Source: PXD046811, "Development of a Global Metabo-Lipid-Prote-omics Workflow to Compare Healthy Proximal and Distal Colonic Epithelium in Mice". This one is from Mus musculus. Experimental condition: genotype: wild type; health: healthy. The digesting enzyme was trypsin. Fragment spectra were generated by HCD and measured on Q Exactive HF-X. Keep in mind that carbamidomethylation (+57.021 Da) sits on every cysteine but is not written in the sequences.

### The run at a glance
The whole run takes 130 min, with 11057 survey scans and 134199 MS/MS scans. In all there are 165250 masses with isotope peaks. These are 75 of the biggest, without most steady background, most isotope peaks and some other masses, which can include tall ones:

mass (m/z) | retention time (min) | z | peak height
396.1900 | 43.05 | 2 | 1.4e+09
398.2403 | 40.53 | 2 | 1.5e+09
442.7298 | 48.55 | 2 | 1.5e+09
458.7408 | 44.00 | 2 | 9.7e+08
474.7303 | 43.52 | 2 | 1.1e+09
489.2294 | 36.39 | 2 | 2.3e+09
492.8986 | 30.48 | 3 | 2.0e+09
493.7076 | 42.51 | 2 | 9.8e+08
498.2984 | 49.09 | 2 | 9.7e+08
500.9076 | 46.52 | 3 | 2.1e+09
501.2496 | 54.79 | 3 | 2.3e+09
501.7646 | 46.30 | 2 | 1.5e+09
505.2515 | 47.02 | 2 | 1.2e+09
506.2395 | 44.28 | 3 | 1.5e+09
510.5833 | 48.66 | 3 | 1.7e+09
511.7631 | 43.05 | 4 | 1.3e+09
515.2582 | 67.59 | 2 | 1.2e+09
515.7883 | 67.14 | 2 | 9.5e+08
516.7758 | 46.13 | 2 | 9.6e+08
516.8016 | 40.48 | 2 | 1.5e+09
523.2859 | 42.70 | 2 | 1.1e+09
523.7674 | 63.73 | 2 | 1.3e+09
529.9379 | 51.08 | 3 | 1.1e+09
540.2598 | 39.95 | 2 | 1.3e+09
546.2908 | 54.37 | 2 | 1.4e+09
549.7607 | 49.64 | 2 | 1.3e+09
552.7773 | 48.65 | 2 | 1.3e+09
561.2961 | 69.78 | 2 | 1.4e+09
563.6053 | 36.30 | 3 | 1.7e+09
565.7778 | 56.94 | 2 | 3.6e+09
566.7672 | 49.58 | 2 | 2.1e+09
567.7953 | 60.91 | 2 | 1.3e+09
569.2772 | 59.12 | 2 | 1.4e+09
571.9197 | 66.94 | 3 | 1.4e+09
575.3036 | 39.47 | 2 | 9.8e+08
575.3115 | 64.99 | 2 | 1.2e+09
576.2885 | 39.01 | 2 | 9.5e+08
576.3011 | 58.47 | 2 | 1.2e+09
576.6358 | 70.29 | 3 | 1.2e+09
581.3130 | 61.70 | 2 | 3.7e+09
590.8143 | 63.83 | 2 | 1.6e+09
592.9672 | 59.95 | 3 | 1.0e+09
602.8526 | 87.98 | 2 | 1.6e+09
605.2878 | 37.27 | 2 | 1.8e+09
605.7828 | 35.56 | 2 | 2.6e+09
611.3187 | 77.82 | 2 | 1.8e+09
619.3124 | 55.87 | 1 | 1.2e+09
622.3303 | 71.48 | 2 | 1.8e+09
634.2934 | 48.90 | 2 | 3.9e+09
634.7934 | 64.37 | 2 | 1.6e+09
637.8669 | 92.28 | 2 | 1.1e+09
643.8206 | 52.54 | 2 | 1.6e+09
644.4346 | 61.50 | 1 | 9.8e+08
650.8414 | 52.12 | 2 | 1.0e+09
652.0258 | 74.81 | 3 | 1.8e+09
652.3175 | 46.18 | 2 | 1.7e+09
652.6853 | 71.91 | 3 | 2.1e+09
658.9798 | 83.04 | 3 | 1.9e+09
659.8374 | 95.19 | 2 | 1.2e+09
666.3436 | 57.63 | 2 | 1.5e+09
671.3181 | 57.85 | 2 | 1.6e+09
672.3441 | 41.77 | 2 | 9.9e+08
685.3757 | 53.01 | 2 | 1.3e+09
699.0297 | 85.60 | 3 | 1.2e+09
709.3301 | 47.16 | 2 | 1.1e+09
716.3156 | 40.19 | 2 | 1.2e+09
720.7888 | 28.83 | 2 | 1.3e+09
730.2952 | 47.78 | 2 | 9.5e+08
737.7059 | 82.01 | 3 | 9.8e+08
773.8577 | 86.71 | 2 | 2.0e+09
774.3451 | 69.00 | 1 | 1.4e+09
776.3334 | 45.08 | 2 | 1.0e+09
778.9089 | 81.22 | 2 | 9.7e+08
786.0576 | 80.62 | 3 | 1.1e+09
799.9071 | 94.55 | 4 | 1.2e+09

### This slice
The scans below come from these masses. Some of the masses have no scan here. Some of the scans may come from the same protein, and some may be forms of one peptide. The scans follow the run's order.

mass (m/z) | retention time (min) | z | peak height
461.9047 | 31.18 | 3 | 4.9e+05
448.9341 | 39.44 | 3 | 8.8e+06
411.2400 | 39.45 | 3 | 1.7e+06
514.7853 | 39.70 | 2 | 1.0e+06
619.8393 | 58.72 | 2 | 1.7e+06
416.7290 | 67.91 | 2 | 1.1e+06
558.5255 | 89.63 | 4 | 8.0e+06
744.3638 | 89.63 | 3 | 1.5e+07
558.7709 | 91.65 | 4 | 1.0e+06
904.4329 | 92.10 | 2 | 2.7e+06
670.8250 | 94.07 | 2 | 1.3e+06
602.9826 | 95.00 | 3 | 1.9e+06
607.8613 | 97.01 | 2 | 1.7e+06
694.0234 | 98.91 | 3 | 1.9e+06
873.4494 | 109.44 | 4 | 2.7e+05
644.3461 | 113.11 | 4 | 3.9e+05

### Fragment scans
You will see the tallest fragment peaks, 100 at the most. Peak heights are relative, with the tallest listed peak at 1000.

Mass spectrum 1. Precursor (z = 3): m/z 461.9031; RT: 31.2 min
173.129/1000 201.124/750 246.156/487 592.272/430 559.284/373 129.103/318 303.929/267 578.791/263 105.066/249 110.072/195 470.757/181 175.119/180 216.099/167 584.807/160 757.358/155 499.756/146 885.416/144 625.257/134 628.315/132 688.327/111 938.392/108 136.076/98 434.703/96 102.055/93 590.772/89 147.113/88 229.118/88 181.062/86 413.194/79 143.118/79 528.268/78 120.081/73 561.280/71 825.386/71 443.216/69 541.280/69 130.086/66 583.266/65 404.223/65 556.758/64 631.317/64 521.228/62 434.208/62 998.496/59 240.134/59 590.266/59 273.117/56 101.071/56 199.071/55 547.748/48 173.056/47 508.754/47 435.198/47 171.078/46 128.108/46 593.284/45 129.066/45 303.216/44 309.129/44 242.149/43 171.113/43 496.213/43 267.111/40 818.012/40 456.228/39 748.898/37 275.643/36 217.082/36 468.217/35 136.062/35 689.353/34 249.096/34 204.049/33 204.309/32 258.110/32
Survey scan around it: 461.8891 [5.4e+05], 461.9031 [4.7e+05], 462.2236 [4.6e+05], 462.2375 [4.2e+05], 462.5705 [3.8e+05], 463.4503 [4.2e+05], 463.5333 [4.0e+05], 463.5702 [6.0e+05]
Proposed peptides:
  SQGIIQESHTQR (confidence 99%)
Protein: Nesprin-1 (Syne1, Q6ZWR6)
Identified fragments:
imm(H) 110.072
y1+ 175.119
b2+ 216.099
y10++ 584.807
y6+ 757.358
y8++ 499.756
y7+ 885.416
y5+ 628.315
y7-NH3++ 434.703
imm(E) 102.055
y7++ 443.216
y4+ 541.280
y3+ 404.223
y7-H2O++ 434.208
y8+ 998.496
b3+ 273.117
imm(Q) 101.071
b2-NH3+ 199.071
precursor-NH3+++ 456.228

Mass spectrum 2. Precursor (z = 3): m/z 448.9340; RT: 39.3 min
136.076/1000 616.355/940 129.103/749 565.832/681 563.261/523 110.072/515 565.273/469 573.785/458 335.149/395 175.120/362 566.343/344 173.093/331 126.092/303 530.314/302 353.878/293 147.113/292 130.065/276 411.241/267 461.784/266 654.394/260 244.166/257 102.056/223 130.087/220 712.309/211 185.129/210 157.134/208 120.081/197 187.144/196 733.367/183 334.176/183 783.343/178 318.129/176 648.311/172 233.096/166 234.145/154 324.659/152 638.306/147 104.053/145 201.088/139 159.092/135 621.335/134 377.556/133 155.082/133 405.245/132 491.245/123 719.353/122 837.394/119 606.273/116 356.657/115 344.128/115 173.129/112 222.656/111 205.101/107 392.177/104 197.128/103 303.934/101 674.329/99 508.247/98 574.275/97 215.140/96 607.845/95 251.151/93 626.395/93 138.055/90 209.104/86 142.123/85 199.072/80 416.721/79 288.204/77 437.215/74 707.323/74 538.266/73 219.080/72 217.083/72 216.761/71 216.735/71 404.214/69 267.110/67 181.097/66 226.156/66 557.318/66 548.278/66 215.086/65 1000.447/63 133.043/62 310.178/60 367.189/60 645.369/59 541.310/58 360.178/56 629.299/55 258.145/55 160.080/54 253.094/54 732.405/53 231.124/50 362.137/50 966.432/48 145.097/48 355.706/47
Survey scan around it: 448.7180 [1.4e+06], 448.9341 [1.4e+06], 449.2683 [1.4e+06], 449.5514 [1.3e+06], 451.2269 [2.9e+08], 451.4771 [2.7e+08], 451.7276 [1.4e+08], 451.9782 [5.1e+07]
Proposed peptides:
  ITAHLVHELRR (confidence 99%)
Protein: 3-ketoacyl-CoA thiolase, mitochondrial (Acaa2, Q8BWT1)
Identified fragments:
y10++ 616.355
y9++ 565.832
imm(H) 110.072
y1+ 175.120
y8++ 530.314
y8+++ 353.878
y10+++ 411.241
y7++ 461.784
imm(E) 102.056
a2+ 187.144
y9+++ 377.556
y6++ 405.245
y3++ 222.656
b2-H2O+ 197.128
b2+ 215.140
y10-NH3++ 607.845
y9-NH3++ 557.318
y5++ 355.706
Probably co-isolated: KHWWTDSGAEK/3 at m/z 448.88, with y1+ 147.113, y4+ 404.214, y5+ 491.245, y6+ 606.273, y7+ 707.323

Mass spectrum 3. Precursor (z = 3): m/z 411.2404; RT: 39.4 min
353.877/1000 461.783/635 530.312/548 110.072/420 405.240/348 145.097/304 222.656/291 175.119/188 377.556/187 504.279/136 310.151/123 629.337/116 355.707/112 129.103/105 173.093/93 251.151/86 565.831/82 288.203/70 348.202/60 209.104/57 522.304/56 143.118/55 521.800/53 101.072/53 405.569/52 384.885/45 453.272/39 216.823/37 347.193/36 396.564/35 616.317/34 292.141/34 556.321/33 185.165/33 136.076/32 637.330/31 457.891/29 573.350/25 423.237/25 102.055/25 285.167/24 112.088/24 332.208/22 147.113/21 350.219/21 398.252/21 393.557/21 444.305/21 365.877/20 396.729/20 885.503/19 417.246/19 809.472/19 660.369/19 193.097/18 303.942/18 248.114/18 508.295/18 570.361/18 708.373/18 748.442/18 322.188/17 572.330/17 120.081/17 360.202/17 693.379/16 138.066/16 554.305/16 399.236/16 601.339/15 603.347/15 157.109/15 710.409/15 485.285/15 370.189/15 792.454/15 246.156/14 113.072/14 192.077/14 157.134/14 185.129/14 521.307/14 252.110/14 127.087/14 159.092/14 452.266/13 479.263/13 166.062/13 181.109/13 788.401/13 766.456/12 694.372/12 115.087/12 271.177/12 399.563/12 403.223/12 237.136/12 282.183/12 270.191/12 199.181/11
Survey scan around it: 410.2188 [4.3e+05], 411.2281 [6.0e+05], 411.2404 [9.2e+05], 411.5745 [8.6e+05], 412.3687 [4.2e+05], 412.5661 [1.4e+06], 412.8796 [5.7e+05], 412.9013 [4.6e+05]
Compared with scan 2, the neutral mass is about 113.08 Da lighter. The two peak together, so the shorter may have broken off the longer in the ion source. The peaks in common include scan 2's y3++, y5++, y6++, y7++, y8++, y8+++, y9++ and y9+++.
Proposed peptides:
  TAHLVHELRR (confidence 98%)
Protein: 3-ketoacyl-CoA thiolase, mitochondrial (Acaa2, Q8BWT1)
Identified fragments:
y8+++ 353.877
y7++ 461.783
y8++ 530.312
imm(H) 110.072
y6++ 405.240
a2+ 145.097
y3++ 222.656
y1+ 175.119
y9+++ 377.556
b3+ 310.151
y5++ 355.707
b2+ 173.093
internal HL 251.151
y9++ 565.831
internal AH 209.104
b5+ 522.304
y8-NH3++ 521.800
y7-NH3++ 453.272
y5-NH3++ 347.193
b3-H2O+ 292.141
y4-NH3+ 556.321
y4+ 573.350
b4+ 423.237
imm(E) 102.055
imm(R-NH3) 112.088
internal HLV 350.219
y3+ 444.305
y6-NH3++ 396.729
y6+ 809.472
internal AHL 322.188
y5-NH3+ 693.379
internal ELR 399.236
y1-H2O+ 157.109
y5+ 710.409
y6-NH3+ 792.454
y8-H2O++ 521.307
internal LVHE 479.263
internal AH-CO 181.109
b7+ 788.401
internal VH 237.136
internal LR 270.191

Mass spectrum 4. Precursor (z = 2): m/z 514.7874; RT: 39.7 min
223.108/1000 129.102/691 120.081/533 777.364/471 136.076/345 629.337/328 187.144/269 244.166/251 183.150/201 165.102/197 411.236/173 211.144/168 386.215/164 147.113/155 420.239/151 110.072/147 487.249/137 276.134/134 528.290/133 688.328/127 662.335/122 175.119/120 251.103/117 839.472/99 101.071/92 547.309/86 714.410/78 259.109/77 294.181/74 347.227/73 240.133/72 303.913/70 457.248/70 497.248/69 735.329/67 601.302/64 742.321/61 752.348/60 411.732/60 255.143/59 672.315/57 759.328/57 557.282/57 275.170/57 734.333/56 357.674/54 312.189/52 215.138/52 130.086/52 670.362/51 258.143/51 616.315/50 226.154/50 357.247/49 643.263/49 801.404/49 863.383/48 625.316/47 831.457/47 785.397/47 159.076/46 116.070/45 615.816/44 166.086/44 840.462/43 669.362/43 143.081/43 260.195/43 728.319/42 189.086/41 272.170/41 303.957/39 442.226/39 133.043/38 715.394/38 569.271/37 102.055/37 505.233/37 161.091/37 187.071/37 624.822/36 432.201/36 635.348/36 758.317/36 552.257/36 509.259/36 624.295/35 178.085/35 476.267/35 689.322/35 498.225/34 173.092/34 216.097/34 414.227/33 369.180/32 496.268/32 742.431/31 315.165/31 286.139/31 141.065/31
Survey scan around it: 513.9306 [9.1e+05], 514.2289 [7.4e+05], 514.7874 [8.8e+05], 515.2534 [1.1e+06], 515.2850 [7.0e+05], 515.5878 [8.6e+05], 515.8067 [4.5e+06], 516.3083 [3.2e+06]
Proposed peptides:
  GEKIEDIPK (confidence 90%)
Protein: Coiled-coil domain-containing protein 25 (Ccdc25, Q78PG9)
Identified fragments:
y1-H2O+ 129.102
y2+ 244.166
y1+ 147.113
y6+ 714.410
b6+ 672.315
b5+ 557.282
y1-NH3+ 130.086
y2-H2O+ 226.154
y3+ 357.247
b7+ 785.397
a2+ 159.076
imm(E) 102.055
b2+ 187.071
b3+ 315.165
Probably co-isolated: SYDDAESLK/2 at m/z 514.23, with b2+ 251.103, y2+ 260.195, y3+ 347.227, y4+ 476.267, y5+ 547.309, y6+ 662.335, y7+ 777.364

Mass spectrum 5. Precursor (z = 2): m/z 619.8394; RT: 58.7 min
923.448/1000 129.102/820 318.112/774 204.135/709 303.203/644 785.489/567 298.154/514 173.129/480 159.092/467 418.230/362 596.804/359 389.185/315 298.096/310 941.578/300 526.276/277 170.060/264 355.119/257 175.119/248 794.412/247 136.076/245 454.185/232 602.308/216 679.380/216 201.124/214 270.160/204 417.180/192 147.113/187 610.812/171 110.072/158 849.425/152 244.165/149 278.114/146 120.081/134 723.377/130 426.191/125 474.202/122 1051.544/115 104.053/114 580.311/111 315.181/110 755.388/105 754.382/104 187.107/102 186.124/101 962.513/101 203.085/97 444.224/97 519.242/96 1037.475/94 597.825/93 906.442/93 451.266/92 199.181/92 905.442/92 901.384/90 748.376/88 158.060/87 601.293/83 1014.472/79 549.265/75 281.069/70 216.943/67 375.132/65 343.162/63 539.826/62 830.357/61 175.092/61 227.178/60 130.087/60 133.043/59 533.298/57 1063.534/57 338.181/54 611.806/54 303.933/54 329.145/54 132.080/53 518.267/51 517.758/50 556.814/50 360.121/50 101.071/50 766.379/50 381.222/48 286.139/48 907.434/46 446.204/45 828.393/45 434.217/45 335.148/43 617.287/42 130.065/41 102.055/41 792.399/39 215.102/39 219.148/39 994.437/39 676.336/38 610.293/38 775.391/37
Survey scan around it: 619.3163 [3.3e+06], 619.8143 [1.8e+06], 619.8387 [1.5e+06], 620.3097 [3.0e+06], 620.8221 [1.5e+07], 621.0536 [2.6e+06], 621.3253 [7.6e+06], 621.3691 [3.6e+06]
Proposed peptides:
  CHGVPLVTISR (confidence 90%)
Protein: Dihydropyrimidinase-related protein 5 (Dpysl5, Q9EQF6) (or a close relative)
Identified fragments:
y7+ 785.489
b2+ 298.096
y9+ 941.578
b3+ 355.119
y1+ 175.119
b4+ 454.185
imm(H) 110.072
a4+ 426.191
y10++ 539.826
a1+ 133.043
Probably co-isolated: WKEDVELYR/2 at m/z 619.32, with b2+ 315.181, y2+ 338.181, b3+ 444.224, y3+ 451.266, y4+ 580.311, y5+ 679.380, y7+ 923.448, y8+ 1051.544

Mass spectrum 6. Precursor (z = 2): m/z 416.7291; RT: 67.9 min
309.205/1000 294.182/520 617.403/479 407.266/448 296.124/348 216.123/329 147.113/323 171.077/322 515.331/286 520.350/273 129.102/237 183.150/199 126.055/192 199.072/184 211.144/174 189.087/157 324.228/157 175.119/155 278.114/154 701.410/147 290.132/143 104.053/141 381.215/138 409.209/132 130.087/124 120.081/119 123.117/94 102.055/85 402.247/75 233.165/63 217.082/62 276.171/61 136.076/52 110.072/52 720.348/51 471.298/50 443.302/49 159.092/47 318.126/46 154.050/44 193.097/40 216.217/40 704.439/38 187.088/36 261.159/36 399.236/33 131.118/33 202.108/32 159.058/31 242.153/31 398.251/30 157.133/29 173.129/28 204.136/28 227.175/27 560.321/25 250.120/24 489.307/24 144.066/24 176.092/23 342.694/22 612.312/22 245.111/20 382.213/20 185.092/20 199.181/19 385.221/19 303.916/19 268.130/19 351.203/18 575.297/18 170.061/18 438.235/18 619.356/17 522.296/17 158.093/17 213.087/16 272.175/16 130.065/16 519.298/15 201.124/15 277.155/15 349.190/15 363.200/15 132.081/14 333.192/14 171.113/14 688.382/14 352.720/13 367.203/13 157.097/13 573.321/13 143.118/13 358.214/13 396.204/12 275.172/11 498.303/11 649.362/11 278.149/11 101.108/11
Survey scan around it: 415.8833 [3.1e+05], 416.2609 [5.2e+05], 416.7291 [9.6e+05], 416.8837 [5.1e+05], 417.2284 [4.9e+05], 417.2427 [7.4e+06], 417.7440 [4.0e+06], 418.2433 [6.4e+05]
Proposed peptides:
  TSEINLR (confidence 90%)
Protein: Nesprin-1 (Syne1, Q6ZWR6)
Identified fragments:
b2-H2O+ 171.077
y4+ 515.331
b2+ 189.087
y1+ 175.119
a3+ 290.132
imm(E) 102.055
y3+ 402.247
b3+ 318.126
y3-NH3+ 385.221
y1-NH3+ 158.093
y4-NH3+ 498.303
Probably co-isolated: ESPLLFK/2 at m/z 417.24, with y1+ 147.113, b2+ 217.082, y2+ 294.182, y3+ 407.266, y4+ 520.350, y5+ 617.403, y6+ 704.439

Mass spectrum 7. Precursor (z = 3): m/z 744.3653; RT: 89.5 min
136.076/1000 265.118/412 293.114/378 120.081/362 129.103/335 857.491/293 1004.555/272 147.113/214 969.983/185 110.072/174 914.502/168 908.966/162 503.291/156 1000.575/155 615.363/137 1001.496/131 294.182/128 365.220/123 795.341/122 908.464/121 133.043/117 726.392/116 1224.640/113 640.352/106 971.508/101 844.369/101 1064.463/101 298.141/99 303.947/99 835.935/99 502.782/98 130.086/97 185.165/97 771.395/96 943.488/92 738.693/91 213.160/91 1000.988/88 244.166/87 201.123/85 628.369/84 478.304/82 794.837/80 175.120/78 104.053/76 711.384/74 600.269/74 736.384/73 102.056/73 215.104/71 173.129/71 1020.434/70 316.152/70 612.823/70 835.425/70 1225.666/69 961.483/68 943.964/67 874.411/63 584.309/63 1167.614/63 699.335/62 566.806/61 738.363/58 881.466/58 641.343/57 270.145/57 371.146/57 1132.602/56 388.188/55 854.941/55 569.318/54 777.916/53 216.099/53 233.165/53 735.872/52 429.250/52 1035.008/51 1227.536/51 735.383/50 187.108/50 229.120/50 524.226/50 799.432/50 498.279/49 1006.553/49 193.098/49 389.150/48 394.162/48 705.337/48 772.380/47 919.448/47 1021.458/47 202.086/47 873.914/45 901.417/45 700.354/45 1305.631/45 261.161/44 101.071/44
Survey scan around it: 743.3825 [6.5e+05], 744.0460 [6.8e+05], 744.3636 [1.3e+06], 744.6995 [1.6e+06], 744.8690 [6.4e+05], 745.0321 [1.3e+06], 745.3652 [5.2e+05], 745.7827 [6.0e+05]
Proposed peptides:
  YETEKNNGAGYFLEHLAFK (confidence 99%)
Protein: Cytochrome b-c1 complex subunit 1, mitochondrial (Uqcrc1, Q9CZ13)
Identified fragments:
imm(Y) 136.076
a2+ 265.118
b2+ 293.114
imm(F) 120.081
y1-H2O+ 129.103
y7+ 857.491
y8+ 1004.555
y1+ 147.113
y17++ 969.983
imm(H) 110.072
y5+ 615.363
y2+ 294.182
y3+ 365.220
y6-H2O+ 726.392
y10+ 1224.640
b10+ 1064.463
y8++ 502.782
y1-NH3+ 130.086
precursor-NH3+++ 738.693
y4+ 478.304
imm(E) 102.056
y10++ 612.823
y17-NH3++ 961.483
y9++ 584.309
y9+ 1167.614
precursor-H2O+++ 738.363
y15++ 854.941
internal FL-CO 233.165
y7++ 429.250
b11+ 1227.536
b10-NH3++ 524.226
b3+ 394.162
internal FL 261.161

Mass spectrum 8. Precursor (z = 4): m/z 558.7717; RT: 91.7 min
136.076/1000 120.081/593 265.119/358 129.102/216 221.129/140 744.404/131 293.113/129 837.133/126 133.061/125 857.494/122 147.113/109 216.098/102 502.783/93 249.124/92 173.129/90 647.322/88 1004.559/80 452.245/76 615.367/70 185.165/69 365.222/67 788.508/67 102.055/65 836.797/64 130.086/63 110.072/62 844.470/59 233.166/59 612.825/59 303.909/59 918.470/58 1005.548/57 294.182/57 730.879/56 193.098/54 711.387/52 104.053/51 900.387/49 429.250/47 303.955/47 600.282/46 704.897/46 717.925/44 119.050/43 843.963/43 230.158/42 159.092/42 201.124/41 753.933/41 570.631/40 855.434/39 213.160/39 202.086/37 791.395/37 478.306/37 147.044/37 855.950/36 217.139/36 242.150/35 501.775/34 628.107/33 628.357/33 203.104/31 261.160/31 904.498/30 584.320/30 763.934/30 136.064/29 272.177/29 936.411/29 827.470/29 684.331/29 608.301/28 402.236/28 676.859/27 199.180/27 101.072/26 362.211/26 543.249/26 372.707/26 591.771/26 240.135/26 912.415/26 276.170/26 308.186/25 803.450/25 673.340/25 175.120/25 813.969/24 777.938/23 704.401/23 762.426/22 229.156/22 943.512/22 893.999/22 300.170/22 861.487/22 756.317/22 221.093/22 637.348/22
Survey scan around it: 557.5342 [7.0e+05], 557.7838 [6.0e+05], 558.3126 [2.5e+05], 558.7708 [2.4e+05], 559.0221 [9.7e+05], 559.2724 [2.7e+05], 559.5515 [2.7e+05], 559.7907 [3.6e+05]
Compared with scan 7, the neutral mass is about 0.98 Da heavier. Recurring here: scan 7's y4+, y5+, y7+, y7++, y8+, y8++, y9++ and y10++. Shifted by that mass, divided by the ion's charge: scan 7's y15++ to 855.434.
Proposed peptides:
  YETEKNN(+0.98)GAGYFLEHLAFK (confidence 80%)
  YETEKN(+0.98)NGAGYFLEHLAFK (confidence 15%)
Same sequence; the site is what is uncertain.
Protein: Cytochrome b-c1 complex subunit 1, mitochondrial (Uqcrc1, Q9CZ13)
Identified fragments, assuming the first:
imm(Y) 136.076
imm(F) 120.081
a2+ 265.119
y1-H2O+ 129.102
y6+ 744.404
b2+ 293.113
y7+ 857.494
y1+ 147.113
y8++ 502.783
y17+++ 647.322
y8+ 1004.559
y5+ 615.367
y3+ 365.222
imm(E) 102.055
y1-NH3+ 130.086
imm(H) 110.072
internal FL-CO 233.166
y10++ 612.825
y2+ 294.182
internal GY-CO 193.098
y7++ 429.250
y15+++ 570.631
y15++ 855.434
y14++ 791.395
y4+ 478.306
internal FL 261.160
y9++ 584.320
y12++ 676.859
y6++ 372.707
y2-H2O+ 276.170
y5++ 308.186
internal GY 221.093

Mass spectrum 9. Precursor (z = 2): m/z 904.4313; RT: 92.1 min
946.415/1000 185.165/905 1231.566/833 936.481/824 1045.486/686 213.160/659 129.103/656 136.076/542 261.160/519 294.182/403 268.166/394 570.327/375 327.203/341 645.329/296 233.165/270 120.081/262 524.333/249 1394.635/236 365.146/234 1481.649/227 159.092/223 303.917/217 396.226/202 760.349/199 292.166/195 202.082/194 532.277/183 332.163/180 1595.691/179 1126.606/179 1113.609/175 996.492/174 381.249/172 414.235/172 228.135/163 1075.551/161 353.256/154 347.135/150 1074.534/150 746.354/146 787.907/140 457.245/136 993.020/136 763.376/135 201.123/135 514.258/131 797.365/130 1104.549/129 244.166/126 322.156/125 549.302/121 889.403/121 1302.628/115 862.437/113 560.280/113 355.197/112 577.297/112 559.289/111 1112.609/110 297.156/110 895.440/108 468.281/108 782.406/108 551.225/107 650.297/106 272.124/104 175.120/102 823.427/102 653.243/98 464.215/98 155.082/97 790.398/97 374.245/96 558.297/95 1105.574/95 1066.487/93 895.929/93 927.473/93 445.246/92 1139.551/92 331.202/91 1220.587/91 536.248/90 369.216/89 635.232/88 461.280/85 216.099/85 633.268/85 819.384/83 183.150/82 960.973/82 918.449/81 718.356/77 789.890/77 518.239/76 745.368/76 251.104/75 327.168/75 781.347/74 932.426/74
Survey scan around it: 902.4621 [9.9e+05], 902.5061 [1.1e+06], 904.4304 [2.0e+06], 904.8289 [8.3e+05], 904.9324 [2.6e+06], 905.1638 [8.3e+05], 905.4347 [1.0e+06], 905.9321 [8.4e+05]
Proposed peptides:
  VLNSYWVGEDSTYKF (confidence 99%)
Protein: Large ribosomal subunit protein eL15 (Rpl15, Q9CZM2)
Identified fragments:
y8+ 946.415
a2+ 185.165
y10+ 1231.566
y9+ 1045.486
b2+ 213.160
imm(Y) 136.076
y2+ 294.182
b3+ 327.203
y5+ 645.329
imm(F) 120.081
y11+ 1394.635
internal NSY 365.146
y12+ 1481.649
imm(W) 159.092
b4-H2O+ 396.226
y6+ 760.349
internal YK 292.166
internal NS 202.082
y13+ 1595.691
b4+ 414.235
internal LN 228.135
internal NSY-H2O 347.135
b6-NH3+ 746.354
y3+ 457.245
b6+ 763.376
a5+ 549.302
y7+ 889.403
b7+ 862.437
b5-NH3+ 560.280
b5+ 577.297
b5-H2O+ 559.289
precursor-H2O++ 895.440
internal NSYW 551.225
y4+ 558.297
precursor-NH3++ 895.929
internal SYWV 536.248
b6-H2O+ 745.368
internal SY 251.104

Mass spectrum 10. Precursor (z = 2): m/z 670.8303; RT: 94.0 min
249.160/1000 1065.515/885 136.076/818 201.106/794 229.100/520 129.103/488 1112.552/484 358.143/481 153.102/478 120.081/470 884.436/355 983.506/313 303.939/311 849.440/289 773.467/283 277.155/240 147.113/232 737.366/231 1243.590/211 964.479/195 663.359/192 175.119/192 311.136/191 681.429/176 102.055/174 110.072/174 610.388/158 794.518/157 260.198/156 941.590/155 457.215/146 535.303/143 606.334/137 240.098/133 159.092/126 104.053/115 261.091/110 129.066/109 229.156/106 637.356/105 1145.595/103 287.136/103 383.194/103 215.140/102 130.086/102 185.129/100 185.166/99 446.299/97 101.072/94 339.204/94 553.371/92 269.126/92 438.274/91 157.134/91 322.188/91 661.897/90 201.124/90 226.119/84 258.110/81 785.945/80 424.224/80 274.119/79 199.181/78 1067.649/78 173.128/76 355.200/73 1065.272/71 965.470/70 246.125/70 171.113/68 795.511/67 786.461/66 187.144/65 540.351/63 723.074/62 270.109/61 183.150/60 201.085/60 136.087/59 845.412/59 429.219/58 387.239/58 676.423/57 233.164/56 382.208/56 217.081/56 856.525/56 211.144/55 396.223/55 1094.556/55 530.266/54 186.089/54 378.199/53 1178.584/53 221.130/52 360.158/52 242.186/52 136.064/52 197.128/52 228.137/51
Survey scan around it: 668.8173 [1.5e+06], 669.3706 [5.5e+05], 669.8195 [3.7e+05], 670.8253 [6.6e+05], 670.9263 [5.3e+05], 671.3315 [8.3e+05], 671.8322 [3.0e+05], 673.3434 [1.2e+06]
Proposed peptides:
  PMEVFMCSVLK (confidence 90%)
Protein: Small COPII coat GTPase SAR1A (Sar1a, P36536)
Identified fragments:
a2+ 201.106
b2+ 229.100
y1-H2O+ 129.103
y9+ 1112.552
b3+ 358.143
imm(F) 120.081
y7+ 884.436
y8+ 983.506
y1+ 147.113
y6+ 737.366
y10+ 1243.590
imm(E) 102.055
y2+ 260.198
b4+ 457.215
y5+ 606.334
imm(M) 104.053
y1-NH3+ 130.086
y4+ 446.299
a4+ 429.219
y9-H2O+ 1094.556
internal MEV 360.158
y2-H2O+ 242.186

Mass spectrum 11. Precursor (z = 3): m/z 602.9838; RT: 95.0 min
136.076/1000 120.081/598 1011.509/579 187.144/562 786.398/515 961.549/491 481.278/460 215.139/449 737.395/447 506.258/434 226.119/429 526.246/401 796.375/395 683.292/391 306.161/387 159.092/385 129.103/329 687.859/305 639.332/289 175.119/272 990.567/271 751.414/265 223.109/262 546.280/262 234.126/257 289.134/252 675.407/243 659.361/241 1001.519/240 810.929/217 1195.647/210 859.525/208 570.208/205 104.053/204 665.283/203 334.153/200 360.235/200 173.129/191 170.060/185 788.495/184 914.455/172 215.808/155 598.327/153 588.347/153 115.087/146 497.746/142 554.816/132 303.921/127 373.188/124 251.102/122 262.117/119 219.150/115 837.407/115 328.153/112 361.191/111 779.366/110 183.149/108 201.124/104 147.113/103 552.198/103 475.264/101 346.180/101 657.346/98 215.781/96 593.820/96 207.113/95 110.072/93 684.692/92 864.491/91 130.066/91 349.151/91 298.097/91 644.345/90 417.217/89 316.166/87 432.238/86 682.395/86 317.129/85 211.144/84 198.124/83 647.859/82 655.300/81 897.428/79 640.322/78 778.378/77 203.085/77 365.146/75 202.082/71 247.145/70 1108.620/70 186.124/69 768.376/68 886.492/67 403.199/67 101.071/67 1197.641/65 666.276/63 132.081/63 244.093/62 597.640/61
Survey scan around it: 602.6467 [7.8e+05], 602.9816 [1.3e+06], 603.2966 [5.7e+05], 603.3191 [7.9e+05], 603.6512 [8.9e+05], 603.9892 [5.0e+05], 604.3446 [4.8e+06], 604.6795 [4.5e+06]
Proposed peptides:
  WFVSTGKDNLLNAWR (confidence 99%)
Protein: Transducin-like enhancer protein 3 (Tle3, Q08122) (or a close relative)
Identified fragments:
imm(F) 120.081
y13++ 737.395
a2+ 306.161
imm(W) 159.092
y12++ 687.859
y1+ 175.119
y4+ 546.280
y5+ 659.361
y8+ 1001.519
y14++ 810.929
b2+ 334.153
y10++ 593.820
y11++ 644.345
y3+ 432.238
y7+ 886.492
Probably co-isolated: TLMALGSLAVTK/2 at m/z 602.85, with y1+ 147.113, b2+ 215.139, b3+ 346.180, b4+ 417.217, y7+ 675.407, y8+ 788.495, y9+ 859.525, y10+ 990.567

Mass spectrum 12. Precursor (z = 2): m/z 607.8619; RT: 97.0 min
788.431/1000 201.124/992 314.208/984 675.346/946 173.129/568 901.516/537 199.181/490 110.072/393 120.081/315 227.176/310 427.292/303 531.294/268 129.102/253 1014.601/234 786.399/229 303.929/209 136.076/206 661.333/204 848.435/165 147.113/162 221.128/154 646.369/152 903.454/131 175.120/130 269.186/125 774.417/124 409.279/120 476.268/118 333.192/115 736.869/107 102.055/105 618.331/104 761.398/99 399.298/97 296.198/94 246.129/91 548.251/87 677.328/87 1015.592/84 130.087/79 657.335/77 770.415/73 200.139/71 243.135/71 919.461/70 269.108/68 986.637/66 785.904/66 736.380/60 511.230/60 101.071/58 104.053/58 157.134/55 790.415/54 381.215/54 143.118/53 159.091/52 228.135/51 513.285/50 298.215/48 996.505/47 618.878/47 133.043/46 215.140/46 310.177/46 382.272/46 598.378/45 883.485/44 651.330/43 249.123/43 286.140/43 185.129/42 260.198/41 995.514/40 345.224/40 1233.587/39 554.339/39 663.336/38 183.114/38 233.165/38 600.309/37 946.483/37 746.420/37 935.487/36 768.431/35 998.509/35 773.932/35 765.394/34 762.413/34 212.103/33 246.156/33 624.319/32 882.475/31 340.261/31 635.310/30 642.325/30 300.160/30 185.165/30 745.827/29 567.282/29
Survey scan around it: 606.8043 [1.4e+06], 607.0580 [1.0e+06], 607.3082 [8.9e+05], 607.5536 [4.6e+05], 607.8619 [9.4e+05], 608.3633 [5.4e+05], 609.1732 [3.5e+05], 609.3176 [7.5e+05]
Proposed peptides:
  SLLLIGSPTWK (confidence 99%)
Protein: Phosphatidylinositol-glycan-specific phospholipase D (Gpld1, O70362)
Identified fragments:
y7+ 788.431
b2+ 201.124
b3+ 314.208
y6+ 675.346
a2+ 173.129
y8+ 901.516
internal LL-CO 199.181
internal LL 227.176
b4+ 427.292
y4+ 531.294
y1-H2O+ 129.102
y9+ 1014.601
y1+ 147.113
b4-H2O+ 409.279
y2+ 333.192
y5+ 618.331
a4+ 399.298
b3-H2O+ 296.198
y1-NH3+ 130.087
y6-H2O+ 657.335
y7-H2O+ 770.415
imm(W) 159.091
y4-H2O+ 513.285
internal SPT 286.140
b2-H2O+ 183.114
y5-H2O+ 600.309
internal LLL 340.261

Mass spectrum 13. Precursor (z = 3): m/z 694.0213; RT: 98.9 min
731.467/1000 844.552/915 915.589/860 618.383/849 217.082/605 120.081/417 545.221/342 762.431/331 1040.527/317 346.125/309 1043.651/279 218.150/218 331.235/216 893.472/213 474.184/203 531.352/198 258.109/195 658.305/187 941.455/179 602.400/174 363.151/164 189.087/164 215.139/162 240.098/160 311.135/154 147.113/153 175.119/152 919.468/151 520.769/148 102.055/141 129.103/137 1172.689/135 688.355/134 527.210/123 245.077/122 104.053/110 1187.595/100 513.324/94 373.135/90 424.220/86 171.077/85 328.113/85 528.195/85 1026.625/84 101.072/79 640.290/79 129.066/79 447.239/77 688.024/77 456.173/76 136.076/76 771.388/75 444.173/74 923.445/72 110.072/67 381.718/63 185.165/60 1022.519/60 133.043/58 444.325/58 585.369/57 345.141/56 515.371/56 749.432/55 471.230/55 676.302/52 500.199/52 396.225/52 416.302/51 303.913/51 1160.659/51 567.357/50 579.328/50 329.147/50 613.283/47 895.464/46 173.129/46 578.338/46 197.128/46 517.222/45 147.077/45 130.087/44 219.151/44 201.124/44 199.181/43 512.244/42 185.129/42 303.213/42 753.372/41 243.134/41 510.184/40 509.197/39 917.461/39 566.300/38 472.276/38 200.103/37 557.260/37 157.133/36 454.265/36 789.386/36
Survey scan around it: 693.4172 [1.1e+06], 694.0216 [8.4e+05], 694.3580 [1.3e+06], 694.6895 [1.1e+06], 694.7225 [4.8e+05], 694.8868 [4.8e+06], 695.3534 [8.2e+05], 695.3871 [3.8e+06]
Proposed peptides:
  ELNARPMEVFMCSVLKR (confidence 99%)
Protein: Small COPII coat GTPase SAR1A (Sar1a, P36536)
Identified fragments:
imm(F) 120.081
y6+ 762.431
b9+ 1040.527
y7+ 893.472
b8+ 941.455
y5+ 602.400
a2+ 215.139
y1+ 175.119
y15++ 919.468
b9++ 520.769
a1+ 102.055
precursor-NH3+++ 688.355
imm(M) 104.053
b10+ 1187.595
y7++ 447.239
precursor-H2O+++ 688.024
b8-H2O+ 923.445
y6++ 381.718
b9-H2O+ 1022.519
imm(C(cam)) 133.043
y5-NH3+ 585.369
y4+ 515.371
b8++ 471.230
y3+ 416.302
b9-NH3++ 512.244
y2+ 303.213
b2+ 243.134
b5-H2O+ 566.300
Probably co-isolated: TDEQALLSSILAK/2 at m/z 694.89, with y1+ 147.113, b2+ 217.082, y2+ 218.150, y3+ 331.235, b3+ 346.125, b4+ 474.184, y5+ 531.352, b5+ 545.221, y6+ 618.383, b6+ 658.305, y7+ 731.467, b7+ 771.388, y8+ 844.552, y9+ 915.589, y10+ 1043.651, y11+ 1172.689

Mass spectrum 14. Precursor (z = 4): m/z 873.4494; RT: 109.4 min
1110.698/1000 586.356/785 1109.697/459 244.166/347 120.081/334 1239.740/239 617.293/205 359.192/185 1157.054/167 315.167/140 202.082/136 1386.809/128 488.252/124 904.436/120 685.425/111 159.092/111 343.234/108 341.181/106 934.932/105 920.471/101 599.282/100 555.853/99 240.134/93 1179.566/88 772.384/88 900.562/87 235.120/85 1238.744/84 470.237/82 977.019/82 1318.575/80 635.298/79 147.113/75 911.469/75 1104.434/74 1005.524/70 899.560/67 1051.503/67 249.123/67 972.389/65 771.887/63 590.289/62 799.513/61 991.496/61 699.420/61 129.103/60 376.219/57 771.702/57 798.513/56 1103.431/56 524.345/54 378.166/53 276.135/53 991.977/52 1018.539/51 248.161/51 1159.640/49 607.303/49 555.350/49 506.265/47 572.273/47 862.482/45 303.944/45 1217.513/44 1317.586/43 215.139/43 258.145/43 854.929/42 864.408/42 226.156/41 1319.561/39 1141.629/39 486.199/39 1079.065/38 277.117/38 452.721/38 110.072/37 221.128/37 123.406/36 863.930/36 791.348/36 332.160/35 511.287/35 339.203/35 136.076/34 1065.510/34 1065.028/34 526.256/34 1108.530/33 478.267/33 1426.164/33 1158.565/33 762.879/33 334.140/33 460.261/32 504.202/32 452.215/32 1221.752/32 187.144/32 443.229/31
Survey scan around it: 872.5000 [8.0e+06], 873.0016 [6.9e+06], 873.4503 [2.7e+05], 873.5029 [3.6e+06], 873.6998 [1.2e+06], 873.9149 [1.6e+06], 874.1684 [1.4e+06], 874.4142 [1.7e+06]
Proposed peptides:
  HPQELLASADFHPVPSIIGFNNDEYGWIVPK (confidence 90%)
Protein: Carboxylic ester hydrolase (Ces2g, E9PV38)
Identified fragments:
y2+ 244.166
imm(F) 120.081
imm(W) 159.092
y3+ 343.234
b17++ 920.471
b14++ iso1 772.384
b2+ 235.120
b18++ 977.019
y1+ 147.113
b17-H2O++ 911.469
b19++ 1005.524
b14++ 771.887
y6+ 699.420
y1-H2O+ 129.103
y7+ 862.482
b16-H2O++ 854.929
y2-H2O+ 226.156
b20++ 1079.065
imm(H) 110.072
b16++ 863.930
imm(Y) 136.076
b14-H2O++ 762.879
internal ADF 334.140
Probably co-isolated: GSLTFEPLTLVPIQTK/2 at m/z 872.50, with y2+ 248.161, b3+ 258.145, b4+ 359.192, y3+ 376.219, b5+ 506.265, y5+ 586.356, y6+ 685.425, y7+ 798.513, y8+ 899.560, y10+ 1109.697, y11+ 1238.744

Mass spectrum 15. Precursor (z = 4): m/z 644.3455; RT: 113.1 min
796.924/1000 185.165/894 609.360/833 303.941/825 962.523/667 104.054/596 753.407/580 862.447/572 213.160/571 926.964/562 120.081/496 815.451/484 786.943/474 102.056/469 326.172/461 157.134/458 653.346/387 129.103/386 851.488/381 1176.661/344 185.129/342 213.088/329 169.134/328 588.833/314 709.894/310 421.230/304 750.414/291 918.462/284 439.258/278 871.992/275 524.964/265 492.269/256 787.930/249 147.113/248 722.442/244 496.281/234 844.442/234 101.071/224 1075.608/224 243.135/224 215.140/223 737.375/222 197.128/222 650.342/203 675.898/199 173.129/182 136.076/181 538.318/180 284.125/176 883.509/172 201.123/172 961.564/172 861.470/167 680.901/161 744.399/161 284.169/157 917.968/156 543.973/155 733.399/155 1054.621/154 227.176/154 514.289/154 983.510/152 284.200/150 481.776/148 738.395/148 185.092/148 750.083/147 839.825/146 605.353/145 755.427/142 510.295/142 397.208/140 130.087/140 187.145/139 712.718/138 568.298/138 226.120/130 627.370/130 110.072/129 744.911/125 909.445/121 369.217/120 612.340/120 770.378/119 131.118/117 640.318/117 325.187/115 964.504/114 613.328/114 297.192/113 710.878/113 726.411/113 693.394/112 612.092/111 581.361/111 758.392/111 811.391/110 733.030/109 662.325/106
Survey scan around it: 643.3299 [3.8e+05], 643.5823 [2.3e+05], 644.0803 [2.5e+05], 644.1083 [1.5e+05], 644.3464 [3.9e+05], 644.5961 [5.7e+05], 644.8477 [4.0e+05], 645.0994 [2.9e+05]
Proposed peptides:
  LVAPDLLEMSSLETITQQLAHHK (confidence 99%)
Protein: Nesprin-1 (Syne1, Q6ZWR6)
Identified fragments:
y14++ 796.924
a2+ 185.165
b6+ 609.360
y8+ 962.523
imm(M) 104.054
y13++ 753.407
y15++ 862.447
b2+ 213.160
y16++ 926.964
imm(E) 102.056
internal PDL 326.172
internal LA-CO 157.134
y11++ 653.346
y1-H2O+ 129.103
b8+ 851.488
y10+ 1176.661
internal LA 185.129
internal PD 213.088
y10++ 588.833
y12++ 709.894
y3+ 421.230
y16-NH3++ 918.462
internal PDLL 439.258
y4+ 492.269
y14-H2O++ 787.930
y1+ 147.113
b7+ 722.442
b5+ 496.281
y7-NH3+ 844.442
imm(Q) 101.071
y9+ 1075.608
internal LE 243.135
internal TI 215.140
internal TI-H2O 197.128
internal SL-CO 173.129
internal APD 284.125
internal SL 201.123
y7+ 861.470
y13-H2O++ 744.399
y2+ 284.169
y16-H2O++ 917.968
y6+ 733.399
internal LL 227.176
y17++ 983.510
b3+ 284.200
internal PD-CO 185.092
y5+ 605.353
internal APDL 397.208
y1-NH3+ 130.087
internal TI-CO 187.145
internal PDLLE 568.298
imm(H) 110.072
b9-H2O+ 964.504

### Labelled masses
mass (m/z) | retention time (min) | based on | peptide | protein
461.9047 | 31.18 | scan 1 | SQGIIQESHTQR | Syne1
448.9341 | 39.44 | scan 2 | ITAHLVHELRR | Acaa2
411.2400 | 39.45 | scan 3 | TAHLVHELRR | Acaa2
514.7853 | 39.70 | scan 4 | GEKIEDIPK | Ccdc25
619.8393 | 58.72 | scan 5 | CHGVPLVTISR | Dpysl5 (or a close relative)
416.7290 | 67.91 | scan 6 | TSEINLR | Syne1
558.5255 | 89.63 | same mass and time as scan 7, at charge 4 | YETEKNNGAGYFLEHLAFK | Uqcrc1
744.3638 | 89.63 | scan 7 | YETEKNNGAGYFLEHLAFK | Uqcrc1
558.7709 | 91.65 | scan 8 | YETEKNN(+0.98)GAGYFLEHLAFK (site uncertain) | Uqcrc1
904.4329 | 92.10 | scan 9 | VLNSYWVGEDSTYKF | Rpl15
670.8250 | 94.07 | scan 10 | PMEVFMCSVLK | Sar1a
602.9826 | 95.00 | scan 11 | WFVSTGKDNLLNAWR | Tle3 (or a close relative)
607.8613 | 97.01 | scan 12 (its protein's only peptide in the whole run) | SLLLIGSPTWK | Gpld1 (rests on one peptide)
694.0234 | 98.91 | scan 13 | ELNARPMEVFMCSVLKR | Sar1a
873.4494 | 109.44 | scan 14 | HPQELLASADFHPVPSIIGFNNDEYGWIVPK | Ces2g
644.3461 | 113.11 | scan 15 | LVAPDLLEMSSLETITQQLAHHK | Syne1

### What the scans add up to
- Scans 1, 6 and 15: 3 peptides of Nesprin-1 (Syne1, Q6ZWR6). These scans cover residues 1789-1795, 3943-3965 and 5080-5091 of its 8799 residues.
- Scans 2 and 3: 2 peptides of 3-ketoacyl-CoA thiolase, mitochondrial (Acaa2, Q8BWT1). These scans cover residues 361-371 of its 397 residues.
- Scans 10 and 13: 2 peptides of Small COPII coat GTPase SAR1A (Sar1a, P36536). These scans cover residues 167-183 of its 198 residues.